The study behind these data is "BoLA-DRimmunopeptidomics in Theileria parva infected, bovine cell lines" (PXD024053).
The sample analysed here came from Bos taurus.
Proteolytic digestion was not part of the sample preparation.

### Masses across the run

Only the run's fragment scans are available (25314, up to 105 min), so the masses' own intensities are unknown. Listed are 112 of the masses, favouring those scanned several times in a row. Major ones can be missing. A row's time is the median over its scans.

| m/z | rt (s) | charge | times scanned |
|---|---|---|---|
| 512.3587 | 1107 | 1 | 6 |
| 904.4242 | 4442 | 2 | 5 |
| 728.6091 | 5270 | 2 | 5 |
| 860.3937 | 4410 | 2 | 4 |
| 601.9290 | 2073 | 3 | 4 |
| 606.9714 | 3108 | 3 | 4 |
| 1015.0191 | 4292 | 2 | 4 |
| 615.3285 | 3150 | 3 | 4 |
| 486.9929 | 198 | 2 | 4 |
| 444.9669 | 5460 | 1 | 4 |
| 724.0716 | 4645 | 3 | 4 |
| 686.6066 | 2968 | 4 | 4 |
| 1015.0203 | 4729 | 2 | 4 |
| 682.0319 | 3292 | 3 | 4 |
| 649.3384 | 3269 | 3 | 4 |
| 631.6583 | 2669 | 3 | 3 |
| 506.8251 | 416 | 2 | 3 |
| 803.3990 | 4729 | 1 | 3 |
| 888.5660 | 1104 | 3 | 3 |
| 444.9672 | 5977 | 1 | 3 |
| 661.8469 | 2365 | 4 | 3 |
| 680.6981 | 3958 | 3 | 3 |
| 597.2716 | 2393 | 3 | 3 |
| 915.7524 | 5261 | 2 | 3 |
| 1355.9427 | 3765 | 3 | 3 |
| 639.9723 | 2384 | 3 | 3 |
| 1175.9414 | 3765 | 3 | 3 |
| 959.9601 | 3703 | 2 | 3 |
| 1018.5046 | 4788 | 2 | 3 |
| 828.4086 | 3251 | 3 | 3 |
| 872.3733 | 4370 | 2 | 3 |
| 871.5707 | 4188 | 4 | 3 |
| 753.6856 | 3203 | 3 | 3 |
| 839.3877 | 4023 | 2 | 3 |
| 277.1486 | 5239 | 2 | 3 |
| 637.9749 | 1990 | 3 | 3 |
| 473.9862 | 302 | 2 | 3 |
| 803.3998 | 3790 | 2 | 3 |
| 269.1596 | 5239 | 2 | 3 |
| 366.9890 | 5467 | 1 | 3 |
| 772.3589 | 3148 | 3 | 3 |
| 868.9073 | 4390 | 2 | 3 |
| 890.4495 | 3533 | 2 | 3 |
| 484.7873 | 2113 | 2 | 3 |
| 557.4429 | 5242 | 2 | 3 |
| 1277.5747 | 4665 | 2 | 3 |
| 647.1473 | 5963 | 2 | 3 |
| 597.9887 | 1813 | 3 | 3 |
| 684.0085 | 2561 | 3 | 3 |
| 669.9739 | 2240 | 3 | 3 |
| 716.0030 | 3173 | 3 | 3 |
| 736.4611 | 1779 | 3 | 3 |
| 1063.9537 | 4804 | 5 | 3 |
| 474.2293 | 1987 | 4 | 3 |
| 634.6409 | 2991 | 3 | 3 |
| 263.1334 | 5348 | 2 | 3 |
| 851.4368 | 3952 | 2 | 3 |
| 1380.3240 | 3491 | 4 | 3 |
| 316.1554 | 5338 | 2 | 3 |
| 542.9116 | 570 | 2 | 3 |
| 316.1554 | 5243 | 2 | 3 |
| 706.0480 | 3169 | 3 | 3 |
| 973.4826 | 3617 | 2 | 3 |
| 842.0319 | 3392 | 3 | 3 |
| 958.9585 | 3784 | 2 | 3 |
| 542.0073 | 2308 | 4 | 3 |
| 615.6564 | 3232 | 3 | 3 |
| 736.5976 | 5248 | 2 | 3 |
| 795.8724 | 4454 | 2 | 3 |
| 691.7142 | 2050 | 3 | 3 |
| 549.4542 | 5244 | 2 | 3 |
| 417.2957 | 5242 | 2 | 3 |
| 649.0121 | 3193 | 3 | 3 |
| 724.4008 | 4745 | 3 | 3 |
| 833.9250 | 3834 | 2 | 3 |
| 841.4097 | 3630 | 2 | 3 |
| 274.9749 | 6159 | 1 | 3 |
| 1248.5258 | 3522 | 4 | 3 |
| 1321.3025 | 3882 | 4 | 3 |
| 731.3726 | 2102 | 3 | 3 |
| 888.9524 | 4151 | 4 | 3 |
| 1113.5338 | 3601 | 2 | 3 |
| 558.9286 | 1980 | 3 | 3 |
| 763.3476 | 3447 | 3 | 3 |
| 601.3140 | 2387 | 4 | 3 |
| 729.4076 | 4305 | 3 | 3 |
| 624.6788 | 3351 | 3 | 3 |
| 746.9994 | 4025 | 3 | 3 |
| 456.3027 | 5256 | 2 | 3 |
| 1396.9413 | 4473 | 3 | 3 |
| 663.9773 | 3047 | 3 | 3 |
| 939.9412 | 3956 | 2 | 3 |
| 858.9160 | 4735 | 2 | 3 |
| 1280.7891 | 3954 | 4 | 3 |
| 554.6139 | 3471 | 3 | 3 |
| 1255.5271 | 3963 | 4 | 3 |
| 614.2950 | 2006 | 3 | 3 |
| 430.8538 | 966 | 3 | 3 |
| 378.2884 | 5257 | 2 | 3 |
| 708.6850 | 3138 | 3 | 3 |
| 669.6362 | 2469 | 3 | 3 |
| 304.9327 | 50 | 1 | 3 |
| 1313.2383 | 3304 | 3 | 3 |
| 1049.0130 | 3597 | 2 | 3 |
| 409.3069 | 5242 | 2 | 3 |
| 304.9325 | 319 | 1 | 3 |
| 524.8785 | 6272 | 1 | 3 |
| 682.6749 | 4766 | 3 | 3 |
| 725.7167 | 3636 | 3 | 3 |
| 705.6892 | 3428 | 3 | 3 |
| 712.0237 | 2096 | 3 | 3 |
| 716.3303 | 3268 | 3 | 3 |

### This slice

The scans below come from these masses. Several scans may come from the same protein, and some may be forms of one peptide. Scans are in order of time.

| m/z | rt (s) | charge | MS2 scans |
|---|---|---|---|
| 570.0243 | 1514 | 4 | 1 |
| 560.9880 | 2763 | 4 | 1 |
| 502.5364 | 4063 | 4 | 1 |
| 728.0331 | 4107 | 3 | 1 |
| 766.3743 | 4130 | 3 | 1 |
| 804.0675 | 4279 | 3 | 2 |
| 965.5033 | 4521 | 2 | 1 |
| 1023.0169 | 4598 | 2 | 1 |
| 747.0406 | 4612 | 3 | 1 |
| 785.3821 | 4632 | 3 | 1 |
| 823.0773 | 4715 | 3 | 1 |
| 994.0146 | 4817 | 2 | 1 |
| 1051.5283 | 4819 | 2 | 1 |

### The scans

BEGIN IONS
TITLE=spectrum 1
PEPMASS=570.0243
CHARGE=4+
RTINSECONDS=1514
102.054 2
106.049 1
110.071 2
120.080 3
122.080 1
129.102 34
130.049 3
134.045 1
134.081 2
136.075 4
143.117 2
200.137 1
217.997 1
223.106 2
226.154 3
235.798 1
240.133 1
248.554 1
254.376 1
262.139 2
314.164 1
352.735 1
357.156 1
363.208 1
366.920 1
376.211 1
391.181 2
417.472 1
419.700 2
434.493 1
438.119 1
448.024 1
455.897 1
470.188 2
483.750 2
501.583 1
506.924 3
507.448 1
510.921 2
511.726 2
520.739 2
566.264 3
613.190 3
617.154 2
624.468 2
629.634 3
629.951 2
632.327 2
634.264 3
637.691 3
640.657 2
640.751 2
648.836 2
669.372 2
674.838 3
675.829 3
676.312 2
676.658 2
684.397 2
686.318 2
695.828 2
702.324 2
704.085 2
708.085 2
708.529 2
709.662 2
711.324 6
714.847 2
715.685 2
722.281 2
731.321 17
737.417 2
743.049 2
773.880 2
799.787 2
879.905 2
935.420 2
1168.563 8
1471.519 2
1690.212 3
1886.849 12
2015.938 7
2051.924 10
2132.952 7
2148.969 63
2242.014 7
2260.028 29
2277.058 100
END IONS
Likeliest peptide: KPGERHFNMAKSYPNEEKD
Reliability: firm
Source protein: Disintegrin and metalloproteinase domain-containing protein 17 (ADAM17, A0AAA9SM15)
Ions assigned:
2277.058  prec+
2148.969  y18+
731.321  y6+
2051.924  y17+
1168.563  b10+
2015.938  b17+
136.075  Imm-Y
629.634  b16+++
120.080  Imm-F
634.264  y5+
226.154  b2+
262.139  y2+
773.880  b13++
648.836  b11++
102.054  Imm-E
391.181  y3+
483.750  b8++
470.188  internal-PNEE
110.071  Imm-H
357.156  y6-H2O++
134.045  y1+
235.798  b6+++

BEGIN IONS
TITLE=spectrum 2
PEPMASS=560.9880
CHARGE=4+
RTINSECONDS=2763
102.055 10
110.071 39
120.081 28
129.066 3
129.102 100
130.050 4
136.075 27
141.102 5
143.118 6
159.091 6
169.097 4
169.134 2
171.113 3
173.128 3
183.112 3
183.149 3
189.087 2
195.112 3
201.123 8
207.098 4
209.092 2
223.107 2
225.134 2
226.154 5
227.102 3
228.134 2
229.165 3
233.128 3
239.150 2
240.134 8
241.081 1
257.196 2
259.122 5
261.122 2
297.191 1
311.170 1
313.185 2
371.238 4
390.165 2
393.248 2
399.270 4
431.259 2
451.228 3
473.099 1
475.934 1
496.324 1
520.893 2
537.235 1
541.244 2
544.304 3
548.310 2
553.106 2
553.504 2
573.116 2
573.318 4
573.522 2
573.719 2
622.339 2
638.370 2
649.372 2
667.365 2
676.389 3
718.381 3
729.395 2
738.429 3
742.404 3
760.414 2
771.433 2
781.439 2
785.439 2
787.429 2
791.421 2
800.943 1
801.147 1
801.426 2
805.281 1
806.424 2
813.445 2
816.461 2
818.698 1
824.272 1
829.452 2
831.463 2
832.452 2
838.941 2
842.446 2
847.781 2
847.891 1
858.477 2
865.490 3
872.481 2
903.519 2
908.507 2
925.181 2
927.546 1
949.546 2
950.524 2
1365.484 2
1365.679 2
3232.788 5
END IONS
Likeliest peptide: no confident match

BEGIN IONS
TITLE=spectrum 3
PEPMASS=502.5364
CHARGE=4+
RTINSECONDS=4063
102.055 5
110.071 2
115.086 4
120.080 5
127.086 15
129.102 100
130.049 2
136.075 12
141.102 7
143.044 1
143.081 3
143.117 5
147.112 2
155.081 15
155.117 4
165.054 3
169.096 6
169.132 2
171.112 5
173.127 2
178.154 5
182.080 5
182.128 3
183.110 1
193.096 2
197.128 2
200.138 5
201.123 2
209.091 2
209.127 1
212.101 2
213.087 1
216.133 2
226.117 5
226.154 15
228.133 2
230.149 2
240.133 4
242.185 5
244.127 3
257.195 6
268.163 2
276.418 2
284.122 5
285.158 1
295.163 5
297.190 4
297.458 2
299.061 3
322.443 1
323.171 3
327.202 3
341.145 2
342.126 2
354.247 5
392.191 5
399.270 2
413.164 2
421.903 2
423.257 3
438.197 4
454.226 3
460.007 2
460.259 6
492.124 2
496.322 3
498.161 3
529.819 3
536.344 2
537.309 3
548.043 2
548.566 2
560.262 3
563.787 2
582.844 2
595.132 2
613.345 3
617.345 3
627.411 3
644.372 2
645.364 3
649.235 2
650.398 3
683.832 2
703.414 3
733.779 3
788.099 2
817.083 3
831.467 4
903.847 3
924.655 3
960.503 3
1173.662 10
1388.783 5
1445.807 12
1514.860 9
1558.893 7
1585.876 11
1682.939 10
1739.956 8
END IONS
Likeliest peptide: IGPGPADLIDKVTGHLKLY
Reliability: firm
Source protein: Peptidyl-tRNA hydrolase 2, mitochondrial (PTRH2, Q3ZBL5)
Ions assigned:
136.075  Imm-Y
1585.876  y14+
1173.662  y10+
1682.939  y15+
1514.860  y13+
1739.956  y16+
295.163  y2+
182.080  y1+
171.112  b2+
143.117  a2+
831.467  y7+
423.257  y3+
529.819  y9++
536.344  y4+
460.007  y17++++
268.163  b3+
110.071  Imm-H

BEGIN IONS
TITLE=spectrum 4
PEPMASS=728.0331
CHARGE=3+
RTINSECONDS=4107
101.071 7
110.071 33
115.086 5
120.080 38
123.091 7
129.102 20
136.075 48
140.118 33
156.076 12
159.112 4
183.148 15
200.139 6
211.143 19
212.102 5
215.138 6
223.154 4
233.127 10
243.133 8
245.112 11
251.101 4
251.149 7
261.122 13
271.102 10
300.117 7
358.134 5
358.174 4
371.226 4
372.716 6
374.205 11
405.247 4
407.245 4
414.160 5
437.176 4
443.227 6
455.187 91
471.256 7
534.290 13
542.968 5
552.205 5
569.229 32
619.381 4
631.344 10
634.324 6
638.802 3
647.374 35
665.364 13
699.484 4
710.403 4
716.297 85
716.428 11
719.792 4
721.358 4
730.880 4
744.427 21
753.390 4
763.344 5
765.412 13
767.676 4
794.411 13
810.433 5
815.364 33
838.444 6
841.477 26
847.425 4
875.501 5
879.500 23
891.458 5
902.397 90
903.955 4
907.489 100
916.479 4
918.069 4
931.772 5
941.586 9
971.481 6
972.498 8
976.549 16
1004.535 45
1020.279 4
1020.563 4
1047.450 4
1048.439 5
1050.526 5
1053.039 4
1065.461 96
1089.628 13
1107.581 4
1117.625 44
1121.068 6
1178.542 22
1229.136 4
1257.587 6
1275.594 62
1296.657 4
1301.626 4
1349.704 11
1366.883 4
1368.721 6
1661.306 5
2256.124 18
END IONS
Likeliest peptide: IEKYIPYPLYSVFNPSDH
Reliability: firm
Source protein: Serine protease HGFAC (HGFAC, E1BCW0)
Ions assigned:
907.489  b7+
1065.461  y9+
455.187  y4+
902.397  y8+
716.297  y6+
1275.594  y11+
136.075  Imm-Y
1004.535  b8+
1117.625  b9+
120.080  Imm-F
647.374  b5+
110.071  Imm-H
815.364  y7+
569.229  y5+
1178.542  y10+
744.427  b6+
211.143  internal-IP
976.549  a8+
183.148  internal-IP-CO
1089.628  a9+
534.290  b4+
261.122  internal-PY
156.076  y1+
1349.704  b11-H2O+
716.428  a6+
374.205  internal-YIP
233.127  internal-PY-CO
271.102  y2+
243.133  b2+
471.256  internal-IPYP
300.117  internal-PSD
215.138  a2+
1257.587  y11-H2O+
634.324  internal-PYPLY
372.716  b6++
414.160  internal-NPSD
358.134  y3+
212.102  internal-NP
552.205  y5-NH3+
1048.439  y9-NH3+
437.176  y4-H2O+
405.247  internal-KYI
721.358  internal-PYPLYS
371.226  b3+
251.101  internal-YS
1047.450  y9-H2O+
358.174  internal-PYP
619.381  a5+

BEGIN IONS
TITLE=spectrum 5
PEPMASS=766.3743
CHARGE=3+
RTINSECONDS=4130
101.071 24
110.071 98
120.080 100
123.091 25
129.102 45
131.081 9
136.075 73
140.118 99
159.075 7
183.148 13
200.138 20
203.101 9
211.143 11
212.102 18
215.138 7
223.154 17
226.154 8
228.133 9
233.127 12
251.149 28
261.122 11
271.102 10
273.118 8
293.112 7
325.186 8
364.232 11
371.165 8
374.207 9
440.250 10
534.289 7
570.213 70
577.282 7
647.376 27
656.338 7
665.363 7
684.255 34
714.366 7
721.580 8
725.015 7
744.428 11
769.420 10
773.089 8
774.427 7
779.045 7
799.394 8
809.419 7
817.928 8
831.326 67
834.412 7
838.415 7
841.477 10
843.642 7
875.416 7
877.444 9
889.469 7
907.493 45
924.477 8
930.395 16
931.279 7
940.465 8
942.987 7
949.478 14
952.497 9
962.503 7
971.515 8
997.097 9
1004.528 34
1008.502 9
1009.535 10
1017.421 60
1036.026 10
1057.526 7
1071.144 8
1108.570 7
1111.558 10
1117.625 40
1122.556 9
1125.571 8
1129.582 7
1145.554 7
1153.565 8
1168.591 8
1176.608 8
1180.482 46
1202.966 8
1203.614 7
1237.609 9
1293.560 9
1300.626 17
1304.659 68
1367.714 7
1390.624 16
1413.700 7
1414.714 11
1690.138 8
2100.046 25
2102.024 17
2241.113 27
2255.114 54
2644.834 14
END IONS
Compared with scan 4, this peptide measures about 115.02 Da heavier. The peaks in common include scan 4's b4+, b5+, b6+, b7+, b8+ and b9+. Shifted by that mass: that scan's y1+ to 271.102 (y2+ here), y4+ to 570.213 (y5+ here), y5+ to 684.255 (y6+ here), y6+ to 831.326 (y7+ here), y7+ to 930.395 (y8+ here).
Likeliest peptide: IEKYIPYPLYSVFNPSDHD
Reliability: firm
Source protein: Serine protease HGFAC (HGFAC, E1BCW0)
Ions assigned:
120.080  Imm-F
110.071  Imm-H
136.075  Imm-Y
570.213  y5+
831.326  y7+
1017.421  y9+
1180.482  y10+
907.493  b7+
1117.625  b9+
1004.528  b8+
684.255  y6+
647.376  b5+
212.102  internal-NP
1390.624  y12+
930.395  y8+
183.148  internal-IP-CO
233.127  internal-PY-CO
211.143  internal-IP
261.122  internal-PY
744.428  b6+
271.102  y2+
374.207  internal-YIP
1293.560  y11+
889.469  b7-H2O+
534.289  b4+
215.138  a2+
1367.714  b11+

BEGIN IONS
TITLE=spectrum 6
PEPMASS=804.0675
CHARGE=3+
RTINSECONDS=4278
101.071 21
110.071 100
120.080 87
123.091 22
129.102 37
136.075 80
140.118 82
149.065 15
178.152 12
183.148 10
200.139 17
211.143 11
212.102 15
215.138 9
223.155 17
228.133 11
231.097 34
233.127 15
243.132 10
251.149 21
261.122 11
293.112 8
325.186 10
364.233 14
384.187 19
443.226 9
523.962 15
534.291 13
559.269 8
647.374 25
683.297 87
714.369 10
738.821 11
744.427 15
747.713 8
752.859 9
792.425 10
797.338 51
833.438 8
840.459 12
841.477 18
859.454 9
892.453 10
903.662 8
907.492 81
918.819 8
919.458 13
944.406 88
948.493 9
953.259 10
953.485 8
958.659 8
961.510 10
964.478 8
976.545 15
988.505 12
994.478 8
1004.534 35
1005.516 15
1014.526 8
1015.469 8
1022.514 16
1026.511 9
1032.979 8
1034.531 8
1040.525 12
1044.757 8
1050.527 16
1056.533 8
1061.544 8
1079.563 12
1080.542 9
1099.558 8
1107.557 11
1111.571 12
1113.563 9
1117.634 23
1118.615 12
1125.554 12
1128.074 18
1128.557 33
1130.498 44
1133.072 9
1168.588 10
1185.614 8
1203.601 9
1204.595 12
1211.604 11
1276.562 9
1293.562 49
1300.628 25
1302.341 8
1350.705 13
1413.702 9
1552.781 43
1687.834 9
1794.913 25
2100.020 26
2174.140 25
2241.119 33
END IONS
Compared with scan 5, the neutral mass is about 113.08 Da heavier. Recurring here: that scan's b4+, b5+, b6+, b7+, b8+ and b9+. Shifted by that mass: that scan's y2+ to 384.187 (y3+ here), y5+ to 683.297 (y6+ here), y6+ to 797.338 (y7+ here), y7+ to 944.406 (y8+ here), y9+ to 1130.498 (y10+ here).
Likeliest peptide: IEKYIPYPLYSVFNPSDHDL
Reliability: firm
Source protein: Serine protease HGFAC (HGFAC, E1BCW0)
Ions assigned:
110.071  Imm-H
944.406  y8+
683.297  y6+
120.080  Imm-F
907.492  b7+
136.075  Imm-Y
797.338  y7+
1293.562  y11+
1130.498  y10+
1004.534  b8+
647.374  b5+
1117.634  b9+
384.187  y3+
744.427  b6+
212.102  internal-NP
233.127  internal-PY-CO
976.545  a8+
534.291  b4+
1350.705  b11-NH3+
261.122  internal-PY
211.143  internal-IP
183.148  internal-IP-CO
243.132  b2+
215.138  a2+

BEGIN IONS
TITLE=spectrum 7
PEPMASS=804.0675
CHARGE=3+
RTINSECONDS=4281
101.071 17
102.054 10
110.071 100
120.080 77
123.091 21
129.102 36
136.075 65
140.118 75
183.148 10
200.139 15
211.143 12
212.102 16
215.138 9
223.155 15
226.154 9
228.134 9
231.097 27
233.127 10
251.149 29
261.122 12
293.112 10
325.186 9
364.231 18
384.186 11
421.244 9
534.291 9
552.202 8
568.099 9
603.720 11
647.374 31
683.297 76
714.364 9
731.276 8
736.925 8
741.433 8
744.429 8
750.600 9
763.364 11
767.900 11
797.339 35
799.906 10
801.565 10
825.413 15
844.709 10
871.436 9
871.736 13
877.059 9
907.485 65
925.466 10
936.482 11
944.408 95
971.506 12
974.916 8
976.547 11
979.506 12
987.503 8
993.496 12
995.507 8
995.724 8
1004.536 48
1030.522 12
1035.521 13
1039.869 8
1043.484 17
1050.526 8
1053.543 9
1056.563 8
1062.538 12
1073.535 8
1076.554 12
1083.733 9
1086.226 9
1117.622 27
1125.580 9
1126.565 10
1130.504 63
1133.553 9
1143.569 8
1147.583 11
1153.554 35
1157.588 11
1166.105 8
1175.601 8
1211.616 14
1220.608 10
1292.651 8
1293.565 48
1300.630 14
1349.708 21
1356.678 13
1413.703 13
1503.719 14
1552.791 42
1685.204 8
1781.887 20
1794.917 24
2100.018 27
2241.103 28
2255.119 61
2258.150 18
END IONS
Same precursor as scan 6 and at about the same time. Recurring here: that scan's b8+, b9+, y3+, y6+, y7+, y8+, y10+ and y11+.
Likeliest peptide: IEKYIPYPLYSVFNPSDHDL
Reliability: firm
Source protein: Serine protease HGFAC (HGFAC, E1BCW0)
Ions assigned:
110.071  Imm-H
944.408  y8+
120.080  Imm-F
683.297  y6+
136.075  Imm-Y
907.485  b7+
1130.504  y10+
1004.536  b8+
1293.565  y11+
797.339  y7+
647.374  b5+
1117.622  b9+
1349.708  b11-H2O+
1043.484  y9+
212.102  internal-NP
1503.719  y13+
261.122  internal-PY
211.143  internal-IP
384.186  y3+
976.547  a8+
102.054  Imm-E
183.148  internal-IP-CO
233.127  internal-PY-CO
215.138  a2+
534.291  b4+
744.429  b6+
987.503  b8-NH3+
1073.535  b18-H2O++
552.202  internal-PSDHD

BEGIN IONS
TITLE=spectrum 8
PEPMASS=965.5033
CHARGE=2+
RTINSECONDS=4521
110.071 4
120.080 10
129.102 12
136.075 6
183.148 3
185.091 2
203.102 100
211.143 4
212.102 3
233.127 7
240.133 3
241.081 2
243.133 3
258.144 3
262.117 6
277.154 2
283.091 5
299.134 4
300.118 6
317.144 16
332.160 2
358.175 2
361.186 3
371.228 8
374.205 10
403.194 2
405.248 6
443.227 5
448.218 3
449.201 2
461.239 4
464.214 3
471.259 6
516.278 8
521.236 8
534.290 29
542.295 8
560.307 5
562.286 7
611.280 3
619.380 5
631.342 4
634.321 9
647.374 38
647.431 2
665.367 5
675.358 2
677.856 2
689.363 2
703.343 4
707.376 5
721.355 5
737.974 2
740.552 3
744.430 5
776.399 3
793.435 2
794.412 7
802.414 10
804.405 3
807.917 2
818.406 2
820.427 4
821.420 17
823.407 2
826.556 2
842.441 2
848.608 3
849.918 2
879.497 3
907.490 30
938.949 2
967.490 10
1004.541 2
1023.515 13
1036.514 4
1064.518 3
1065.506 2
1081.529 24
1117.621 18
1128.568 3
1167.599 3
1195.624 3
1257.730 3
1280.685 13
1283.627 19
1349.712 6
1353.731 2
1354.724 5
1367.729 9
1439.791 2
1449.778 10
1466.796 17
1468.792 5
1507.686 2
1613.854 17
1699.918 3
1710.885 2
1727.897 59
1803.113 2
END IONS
Relative to scan 4, this peptide measures about 252.09 Da lighter. The peaks in common include that scan's b2+, b3+, b4+, b5+, b6+, b7+, b8+ and b9+. Shifted by that mass: scan 4's y4+ to 203.102 (y2+ here), y5+ to 317.144 (y3+ here), y6+ to 464.214 (y4+ here), y11+ to 1023.515 (y9+ here).
Likeliest peptide: IEKYIPYPLYSVFNPS
Reliability: firm
Source protein: Serine protease HGFAC (HGFAC, E1BCW0)
Ions assigned:
203.102  y2+
1727.897  b14+
647.374  b5+
907.490  b7+
534.290  b4+
1283.627  y11+
1117.621  b9+
1466.796  b12+
1613.854  b13+
317.144  y3+
1280.685  b10+
1023.515  y9+
374.205  internal-YIP
120.080  Imm-F
634.321  internal-PYPLY
1367.729  b11+
516.278  b4-H2O+
371.228  b3+
471.259  internal-IPYP
300.118  y3-NH3+
405.248  internal-KYI
262.117  internal-FN
136.075  Imm-Y
1349.712  b11-H2O+
721.355  internal-PYPLYS
707.376  internal-PLYSVF
560.307  internal-PLYSV
744.430  b6+
619.380  a5+
299.134  y3-H2O+
461.239  internal-PLYS
211.143  internal-IP
212.102  internal-NP
879.497  a7+
183.148  internal-IP-CO
448.218  internal-SVFN
240.133  internal-EK-H2O
243.133  b2+
464.214  y4+
258.144  internal-EK
361.186  internal-VFN
1004.541  b8+
675.358  b11-H2O++
1710.885  b14-NH3+
185.091  y2-H2O+
358.175  internal-PYP
277.154  internal-YI

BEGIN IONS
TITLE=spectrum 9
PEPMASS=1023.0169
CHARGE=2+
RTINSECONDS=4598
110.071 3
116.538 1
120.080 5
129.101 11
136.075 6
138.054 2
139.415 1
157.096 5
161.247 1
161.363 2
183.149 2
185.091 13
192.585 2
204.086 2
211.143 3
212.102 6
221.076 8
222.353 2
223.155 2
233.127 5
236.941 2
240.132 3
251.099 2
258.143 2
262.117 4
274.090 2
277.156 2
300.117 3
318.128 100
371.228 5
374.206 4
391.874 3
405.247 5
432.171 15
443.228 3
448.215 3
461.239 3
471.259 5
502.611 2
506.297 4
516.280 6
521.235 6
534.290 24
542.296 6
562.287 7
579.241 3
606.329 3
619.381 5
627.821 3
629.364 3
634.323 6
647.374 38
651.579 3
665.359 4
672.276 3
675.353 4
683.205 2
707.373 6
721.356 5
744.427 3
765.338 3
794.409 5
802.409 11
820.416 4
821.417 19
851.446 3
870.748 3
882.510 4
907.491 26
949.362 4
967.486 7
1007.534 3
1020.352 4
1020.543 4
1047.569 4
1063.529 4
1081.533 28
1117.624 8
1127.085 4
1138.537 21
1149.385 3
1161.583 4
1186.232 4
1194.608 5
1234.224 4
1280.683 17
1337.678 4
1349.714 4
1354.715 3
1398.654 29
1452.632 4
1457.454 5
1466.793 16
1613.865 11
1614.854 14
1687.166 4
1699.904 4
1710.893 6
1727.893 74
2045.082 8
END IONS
Compared with scan 8, the neutral mass is about 115.03 Da heavier. The peaks in common include scan 8's b5+, b6+, b7+, b9+, b10+, b12+, b13+ and b14+. Moved by the same mass: that scan's y2+ to 318.128 (y3+ here), y3+ to 432.171 (y4+ here), y4+ to 579.241 (y5+ here), y9+ to 1138.537 (y10+ here), y11+ to 1398.654 (y12+ here).
Likeliest peptide: IEKYIPYPLYSVFNPSD
Reliability: firm
Source protein: Serine protease HGFAC (HGFAC, E1BCW0)
Ions assigned:
318.128  y3+
1727.893  b14+
647.374  b5+
1398.654  y12+
907.491  b7+
534.290  b4+
1138.537  y10+
1280.683  b10+
1466.793  b12+
432.171  y4+
185.091  internal-PS
1613.865  b13+
1117.624  b9+
221.076  y2+
516.280  b4-H2O+
212.102  internal-NP
136.075  Imm-Y
634.323  internal-PYPLY
707.373  internal-PLYSVF
371.228  b3+
405.247  internal-KYI
619.381  a5+
721.356  internal-PYPLYS
120.080  Imm-F
157.096  internal-PS-CO
471.259  internal-IPYP
262.117  internal-FN
675.353  b11-H2O++
374.206  internal-YIP
1699.904  a14+
506.297  a4+
1349.714  b11-H2O+
300.117  y3-H2O+
211.143  internal-IP
240.132  internal-EK-H2O
629.364  b5-H2O+
579.241  y5+
744.427  b6+
765.338  y7+
448.215  internal-SVFN
461.239  internal-PLYS
258.143  internal-EK
183.149  internal-IP-CO
277.156  internal-YI

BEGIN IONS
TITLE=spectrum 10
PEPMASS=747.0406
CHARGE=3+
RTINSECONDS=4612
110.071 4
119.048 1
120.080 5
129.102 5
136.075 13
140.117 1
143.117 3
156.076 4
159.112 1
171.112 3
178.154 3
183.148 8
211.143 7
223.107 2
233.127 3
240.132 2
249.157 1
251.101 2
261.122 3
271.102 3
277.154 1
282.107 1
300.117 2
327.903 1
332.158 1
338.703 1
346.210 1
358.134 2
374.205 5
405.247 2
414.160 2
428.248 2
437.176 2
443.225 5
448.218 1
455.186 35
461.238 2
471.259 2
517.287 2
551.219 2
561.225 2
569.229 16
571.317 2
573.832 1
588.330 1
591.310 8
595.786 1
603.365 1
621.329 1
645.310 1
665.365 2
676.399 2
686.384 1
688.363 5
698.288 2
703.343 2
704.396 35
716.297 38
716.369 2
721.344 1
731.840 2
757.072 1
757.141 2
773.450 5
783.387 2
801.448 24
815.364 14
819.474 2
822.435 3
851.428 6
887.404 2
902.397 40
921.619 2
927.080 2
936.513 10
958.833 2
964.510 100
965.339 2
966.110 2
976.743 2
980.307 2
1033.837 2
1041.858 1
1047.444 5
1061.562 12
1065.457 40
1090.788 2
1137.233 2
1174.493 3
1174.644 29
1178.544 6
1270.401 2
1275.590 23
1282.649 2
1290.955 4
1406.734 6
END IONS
Against scan 4, the neutral mass is about 57.02 Da heavier. Recurring here: scan 4's y4+, y5+, y6+, y7+, y8+, y9+, y10+ and y11+. Moved by the same mass: that scan's b3+ to 428.248 (b4+ here), b4+ to 591.310 (b5+ here), b5+ to 704.396 (b6+ here), b6+ to 801.448 (b7+ here), b7+ to 964.510 (b8+ here).
Likeliest peptide: GIEKYIPYPLYSVFNPSDH
Reliability: firm
Source protein: Serine protease HGFAC (HGFAC, E1BCW0)
Ions assigned:
964.510  b8+
902.397  y8+
1065.457  y9+
716.297  y6+
704.396  b6+
455.186  y4+
1174.644  b10+
801.448  b7+
1275.590  y11+
569.229  y5+
815.364  y7+
136.075  Imm-Y
1061.562  b9+
936.513  a8+
591.310  b5+
183.148  internal-IP-CO
211.143  internal-IP
1178.544  y10+
1406.734  b12-H2O+
773.450  a7+
374.205  internal-YIP
120.080  Imm-F
1047.444  y9-H2O+
156.076  y1+
110.071  Imm-H
261.122  internal-PY
233.127  internal-PY-CO
271.102  y2+
171.112  b2+
143.117  a2+
551.219  y5-H2O+
437.176  y4-H2O+
300.117  internal-PSD
471.259  internal-IPYP
251.101  internal-YS
358.134  y3+
698.288  y6-H2O+
676.399  a6+
223.107  internal-YS-CO
428.248  b4+
461.238  internal-PLYS
405.247  internal-KYI
414.160  internal-NPSD
686.384  b6-H2O+
448.218  internal-SVFN
249.157  internal-YI-CO
282.107  internal-PSD-H2O
277.154  internal-YI

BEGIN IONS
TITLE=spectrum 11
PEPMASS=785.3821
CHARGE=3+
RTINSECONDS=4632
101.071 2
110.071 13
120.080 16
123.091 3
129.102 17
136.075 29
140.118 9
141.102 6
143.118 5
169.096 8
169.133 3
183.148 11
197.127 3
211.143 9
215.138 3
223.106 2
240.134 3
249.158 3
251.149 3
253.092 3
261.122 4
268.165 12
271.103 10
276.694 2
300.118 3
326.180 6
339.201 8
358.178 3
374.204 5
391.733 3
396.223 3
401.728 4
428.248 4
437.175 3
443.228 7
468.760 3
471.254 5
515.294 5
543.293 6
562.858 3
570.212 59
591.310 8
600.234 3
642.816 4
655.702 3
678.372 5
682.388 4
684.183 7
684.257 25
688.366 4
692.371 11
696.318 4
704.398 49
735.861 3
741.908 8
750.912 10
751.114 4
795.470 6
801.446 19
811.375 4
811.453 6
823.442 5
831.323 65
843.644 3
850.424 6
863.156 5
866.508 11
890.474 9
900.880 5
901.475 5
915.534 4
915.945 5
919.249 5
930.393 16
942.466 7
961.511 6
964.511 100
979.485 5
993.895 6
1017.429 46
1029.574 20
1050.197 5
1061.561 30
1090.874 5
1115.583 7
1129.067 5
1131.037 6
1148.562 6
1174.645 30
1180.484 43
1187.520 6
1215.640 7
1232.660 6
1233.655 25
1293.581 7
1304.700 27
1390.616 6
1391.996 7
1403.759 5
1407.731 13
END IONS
Relative to scan 5, this peptide measures about 57.02 Da heavier. Recurring here: that scan's y5+, y6+, y7+, y8+, y9+, y10+, y11+ and y12+. Shifted by that mass: that scan's b4+ to 591.310 (b5+ here), b5+ to 704.398 (b6+ here), b6+ to 801.446 (b7+ here), b7+ to 964.511 (b8+ here), b8+ to 1061.561 (b9+ here).
Likeliest peptide: GIEKYIPYPLYSVFNPSDHD
Reliability: firm
Source protein: Serine protease HGFAC (HGFAC, E1BCW0)
Ions assigned:
964.511  b8+
831.323  y7+
570.212  y5+
704.398  b6+
1017.429  y9+
1180.484  y10+
1174.645  b10+
1061.561  b9+
136.075  Imm-Y
684.257  y6+
801.446  b7+
930.393  y8+
120.080  Imm-F
110.071  Imm-H
183.148  internal-IP-CO
271.103  y2+
211.143  internal-IP
591.310  b5+
1293.581  y11+
1390.616  y12+
143.118  a2+
374.204  internal-YIP
261.122  internal-PY
428.248  b4+
437.175  internal-PSDH
253.092  y2-H2O+
300.118  internal-PSD

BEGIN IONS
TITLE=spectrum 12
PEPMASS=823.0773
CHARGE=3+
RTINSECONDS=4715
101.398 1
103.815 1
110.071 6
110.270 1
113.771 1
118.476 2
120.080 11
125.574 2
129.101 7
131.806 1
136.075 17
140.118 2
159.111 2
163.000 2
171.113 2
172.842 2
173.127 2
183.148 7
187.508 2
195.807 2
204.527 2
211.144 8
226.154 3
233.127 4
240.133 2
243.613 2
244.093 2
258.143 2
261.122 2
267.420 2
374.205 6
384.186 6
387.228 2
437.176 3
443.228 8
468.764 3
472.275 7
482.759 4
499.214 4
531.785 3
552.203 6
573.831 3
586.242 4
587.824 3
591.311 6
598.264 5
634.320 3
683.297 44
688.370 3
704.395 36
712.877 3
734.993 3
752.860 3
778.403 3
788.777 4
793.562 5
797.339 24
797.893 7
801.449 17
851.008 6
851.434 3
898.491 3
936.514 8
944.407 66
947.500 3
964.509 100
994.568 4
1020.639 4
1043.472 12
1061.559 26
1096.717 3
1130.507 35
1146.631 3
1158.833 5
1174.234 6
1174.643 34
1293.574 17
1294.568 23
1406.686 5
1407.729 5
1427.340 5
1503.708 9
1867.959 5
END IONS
Against scan 6, this peptide measures about 57.03 Da heavier. The peaks in common include scan 6's y3+, y6+, y7+, y8+, y10+ and y11+. Shifted by that mass: that scan's b4+ to 591.311 (b5+ here), b5+ to 704.395 (b6+ here), b6+ to 801.449 (b7+ here), b7+ to 964.509 (b8+ here), b8+ to 1061.559 (b9+ here).
Likeliest peptide: GIEKYIPYPLYSVFNPSDHDL
Reliability: firm
Source protein: Serine protease HGFAC (HGFAC, E1BCW0)
Ions assigned:
964.509  b8+
944.407  y8+
683.297  y6+
704.395  b6+
1130.507  y10+
1174.643  b10+
1061.559  b9+
797.339  y7+
1294.568  y11+ isotope
136.075  Imm-Y
801.449  b7+
1293.574  y11+
1043.472  y9+
120.080  Imm-F
1503.708  y13+
211.144  internal-IP
936.514  a8+
183.148  internal-IP-CO
552.203  internal-PSDHD
110.071  Imm-H
374.205  internal-YIP
384.186  y3+
591.311  b5+
1407.729  b12-NH3+
499.214  y4+
233.127  internal-PY-CO
482.759  b8++
586.242  y5+
712.877  b12++
587.824  b10++
634.320  internal-PYPLY
437.176  internal-PSDH
261.122  internal-PY
258.143  internal-EK
240.133  internal-EK-H2O
171.113  b2+

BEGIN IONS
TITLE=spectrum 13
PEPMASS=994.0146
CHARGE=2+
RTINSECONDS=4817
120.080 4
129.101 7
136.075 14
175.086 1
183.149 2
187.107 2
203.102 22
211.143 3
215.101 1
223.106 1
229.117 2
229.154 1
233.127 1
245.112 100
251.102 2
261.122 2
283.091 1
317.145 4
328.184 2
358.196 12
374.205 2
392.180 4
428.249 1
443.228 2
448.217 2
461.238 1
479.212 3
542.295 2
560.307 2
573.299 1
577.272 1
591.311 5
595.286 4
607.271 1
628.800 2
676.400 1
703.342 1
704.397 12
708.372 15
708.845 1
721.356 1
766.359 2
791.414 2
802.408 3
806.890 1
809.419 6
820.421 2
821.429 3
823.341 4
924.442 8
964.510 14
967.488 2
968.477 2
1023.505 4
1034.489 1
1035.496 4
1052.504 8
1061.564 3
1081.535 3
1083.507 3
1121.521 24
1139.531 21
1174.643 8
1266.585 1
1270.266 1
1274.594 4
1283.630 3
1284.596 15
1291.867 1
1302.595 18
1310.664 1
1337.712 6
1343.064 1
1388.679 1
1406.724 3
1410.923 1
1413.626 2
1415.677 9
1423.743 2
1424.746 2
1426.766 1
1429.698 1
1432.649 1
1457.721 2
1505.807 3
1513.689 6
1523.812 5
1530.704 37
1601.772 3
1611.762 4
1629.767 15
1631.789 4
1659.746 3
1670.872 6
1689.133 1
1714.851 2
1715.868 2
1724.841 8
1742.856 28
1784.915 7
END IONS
Against scan 8, the neutral mass is about 57.02 Da heavier. Shared peaks include that scan's y2+, y3+, y9+ and y11+. Shifted by that mass: scan 8's b3+ to 428.249 (b4+ here), b4+ to 591.311 (b5+ here), b5+ to 704.397 (b6+ here), b7+ to 964.510 (b8+ here), b8+ to 1061.564 (b9+ here).
Likeliest peptide: GIEKYIPYPLYSVFNPS
Reliability: firm
Source protein: Serine protease HGFAC (HGFAC, E1BCW0)
Ions assigned:
203.102  y2+
136.075  Imm-Y
964.510  b8+
704.397  b6+
1174.643  b10+
1784.915  b15+
1670.872  b14+
1337.712  b11+
591.311  b5+
1523.812  b13+
120.080  Imm-F
1023.505  y9+
317.145  y3+
1061.564  b9+
1406.724  b12-H2O+
1505.807  b13-H2O+
1283.630  y11+
448.217  internal-SVFN
1424.746  b12+
374.205  internal-YIP
560.307  internal-PLYSV
428.249  b4+
573.299  b5-H2O+
1266.585  y11-NH3+
676.400  a6+
721.356  internal-PYPLYS
461.238  internal-PLYS

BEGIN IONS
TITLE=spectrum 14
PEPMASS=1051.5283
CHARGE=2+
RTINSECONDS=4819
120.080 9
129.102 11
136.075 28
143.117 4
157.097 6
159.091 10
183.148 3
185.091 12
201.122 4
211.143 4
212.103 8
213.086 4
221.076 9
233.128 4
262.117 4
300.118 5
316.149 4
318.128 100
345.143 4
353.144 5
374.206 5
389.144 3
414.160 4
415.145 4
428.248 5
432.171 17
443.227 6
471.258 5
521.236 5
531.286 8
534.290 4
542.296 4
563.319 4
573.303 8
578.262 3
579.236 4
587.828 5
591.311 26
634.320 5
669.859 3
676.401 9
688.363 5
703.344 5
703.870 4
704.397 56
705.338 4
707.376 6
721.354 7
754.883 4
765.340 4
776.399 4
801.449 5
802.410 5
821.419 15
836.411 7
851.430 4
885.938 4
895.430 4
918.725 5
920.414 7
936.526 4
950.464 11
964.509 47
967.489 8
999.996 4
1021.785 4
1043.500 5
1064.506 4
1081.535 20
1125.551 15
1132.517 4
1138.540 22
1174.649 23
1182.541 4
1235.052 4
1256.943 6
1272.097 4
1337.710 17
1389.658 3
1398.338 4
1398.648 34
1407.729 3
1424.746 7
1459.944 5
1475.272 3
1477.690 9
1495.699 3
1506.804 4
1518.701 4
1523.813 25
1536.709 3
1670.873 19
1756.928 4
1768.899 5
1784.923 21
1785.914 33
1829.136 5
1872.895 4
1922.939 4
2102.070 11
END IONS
Against scan 9, the neutral mass is about 57.02 Da heavier. Shared peaks include that scan's y2+, y3+, y4+, y5+, y7+, y10+ and y12+. Shifted by that mass: that scan's b3+ to 428.248 (b4+ here), b4+ to 591.311 (b5+ here), b5+ to 704.397 (b6+ here), b6+ to 801.449 (b7+ here), b7+ to 964.509 (b8+ here).
Likeliest peptide: GIEKYIPYPLYSVFNPSD
Reliability: firm
Source protein: Serine protease HGFAC (HGFAC, E1BCW0)
Ions assigned:
318.128  y3+
704.397  b6+
964.509  b8+
1398.648  y12+
1785.914  b15+ isotope
136.075  Imm-Y
591.311  b5+
1523.813  b13+
1174.649  b10+
1138.540  y10+
1784.923  b15+
1670.873  b14+
432.171  y4+
1337.710  b11+
185.091  internal-PS
676.401  a6+
221.076  y2+
120.080  Imm-F
531.286  b9++
212.103  internal-NP
573.303  b5-H2O+
1424.746  b12+
721.354  internal-PYPLYS
157.097  internal-PS-CO
707.376  internal-PLYSVF
300.118  y3-H2O+
428.248  b4+
374.206  internal-YIP
471.258  internal-IPYP
587.828  b10++
801.449  b7+
634.320  internal-PYPLY
415.145  y4-NH3+
262.117  internal-FN
703.870  b12-H2O++
534.290  internal-IEKY
211.143  internal-IP
579.236  y5+
143.117  a2+
414.160  y4-H2O+
1756.928  a15+
765.340  y7+
563.319  a5+
1407.729  b12-NH3+
183.148  internal-IP-CO

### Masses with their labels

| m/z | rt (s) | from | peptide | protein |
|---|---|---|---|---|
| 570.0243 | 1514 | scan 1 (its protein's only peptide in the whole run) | KPGERHFNMAKSYPNEEKD | ADAM17 (rests on one peptide) |
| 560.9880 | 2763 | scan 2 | not assigned | - |
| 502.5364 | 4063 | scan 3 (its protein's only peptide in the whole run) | IGPGPADLIDKVTGHLKLY | PTRH2 (rests on one peptide) |
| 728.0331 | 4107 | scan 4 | IEKYIPYPLYSVFNPSDH | HGFAC |
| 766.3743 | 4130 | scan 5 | IEKYIPYPLYSVFNPSDHD | HGFAC |
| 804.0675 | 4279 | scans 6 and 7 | IEKYIPYPLYSVFNPSDHDL | HGFAC |
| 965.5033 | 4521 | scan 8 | IEKYIPYPLYSVFNPS | HGFAC |
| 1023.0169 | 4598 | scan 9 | IEKYIPYPLYSVFNPSD | HGFAC |
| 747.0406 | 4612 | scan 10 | GIEKYIPYPLYSVFNPSDH | HGFAC |
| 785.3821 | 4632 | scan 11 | GIEKYIPYPLYSVFNPSDHD | HGFAC |
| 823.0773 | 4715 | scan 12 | GIEKYIPYPLYSVFNPSDHDL | HGFAC |
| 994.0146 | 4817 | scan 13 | GIEKYIPYPLYSVFNPS | HGFAC |
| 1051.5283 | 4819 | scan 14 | GIEKYIPYPLYSVFNPSD | HGFAC |

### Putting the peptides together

- Scans 4, 5, 6, 7, 8, 9, 10, 11, 12, 13 and 14: 10 peptides of Serine protease HGFAC (HGFAC, E1BCW0). These scans cover residues 557-577 of its 734 residues.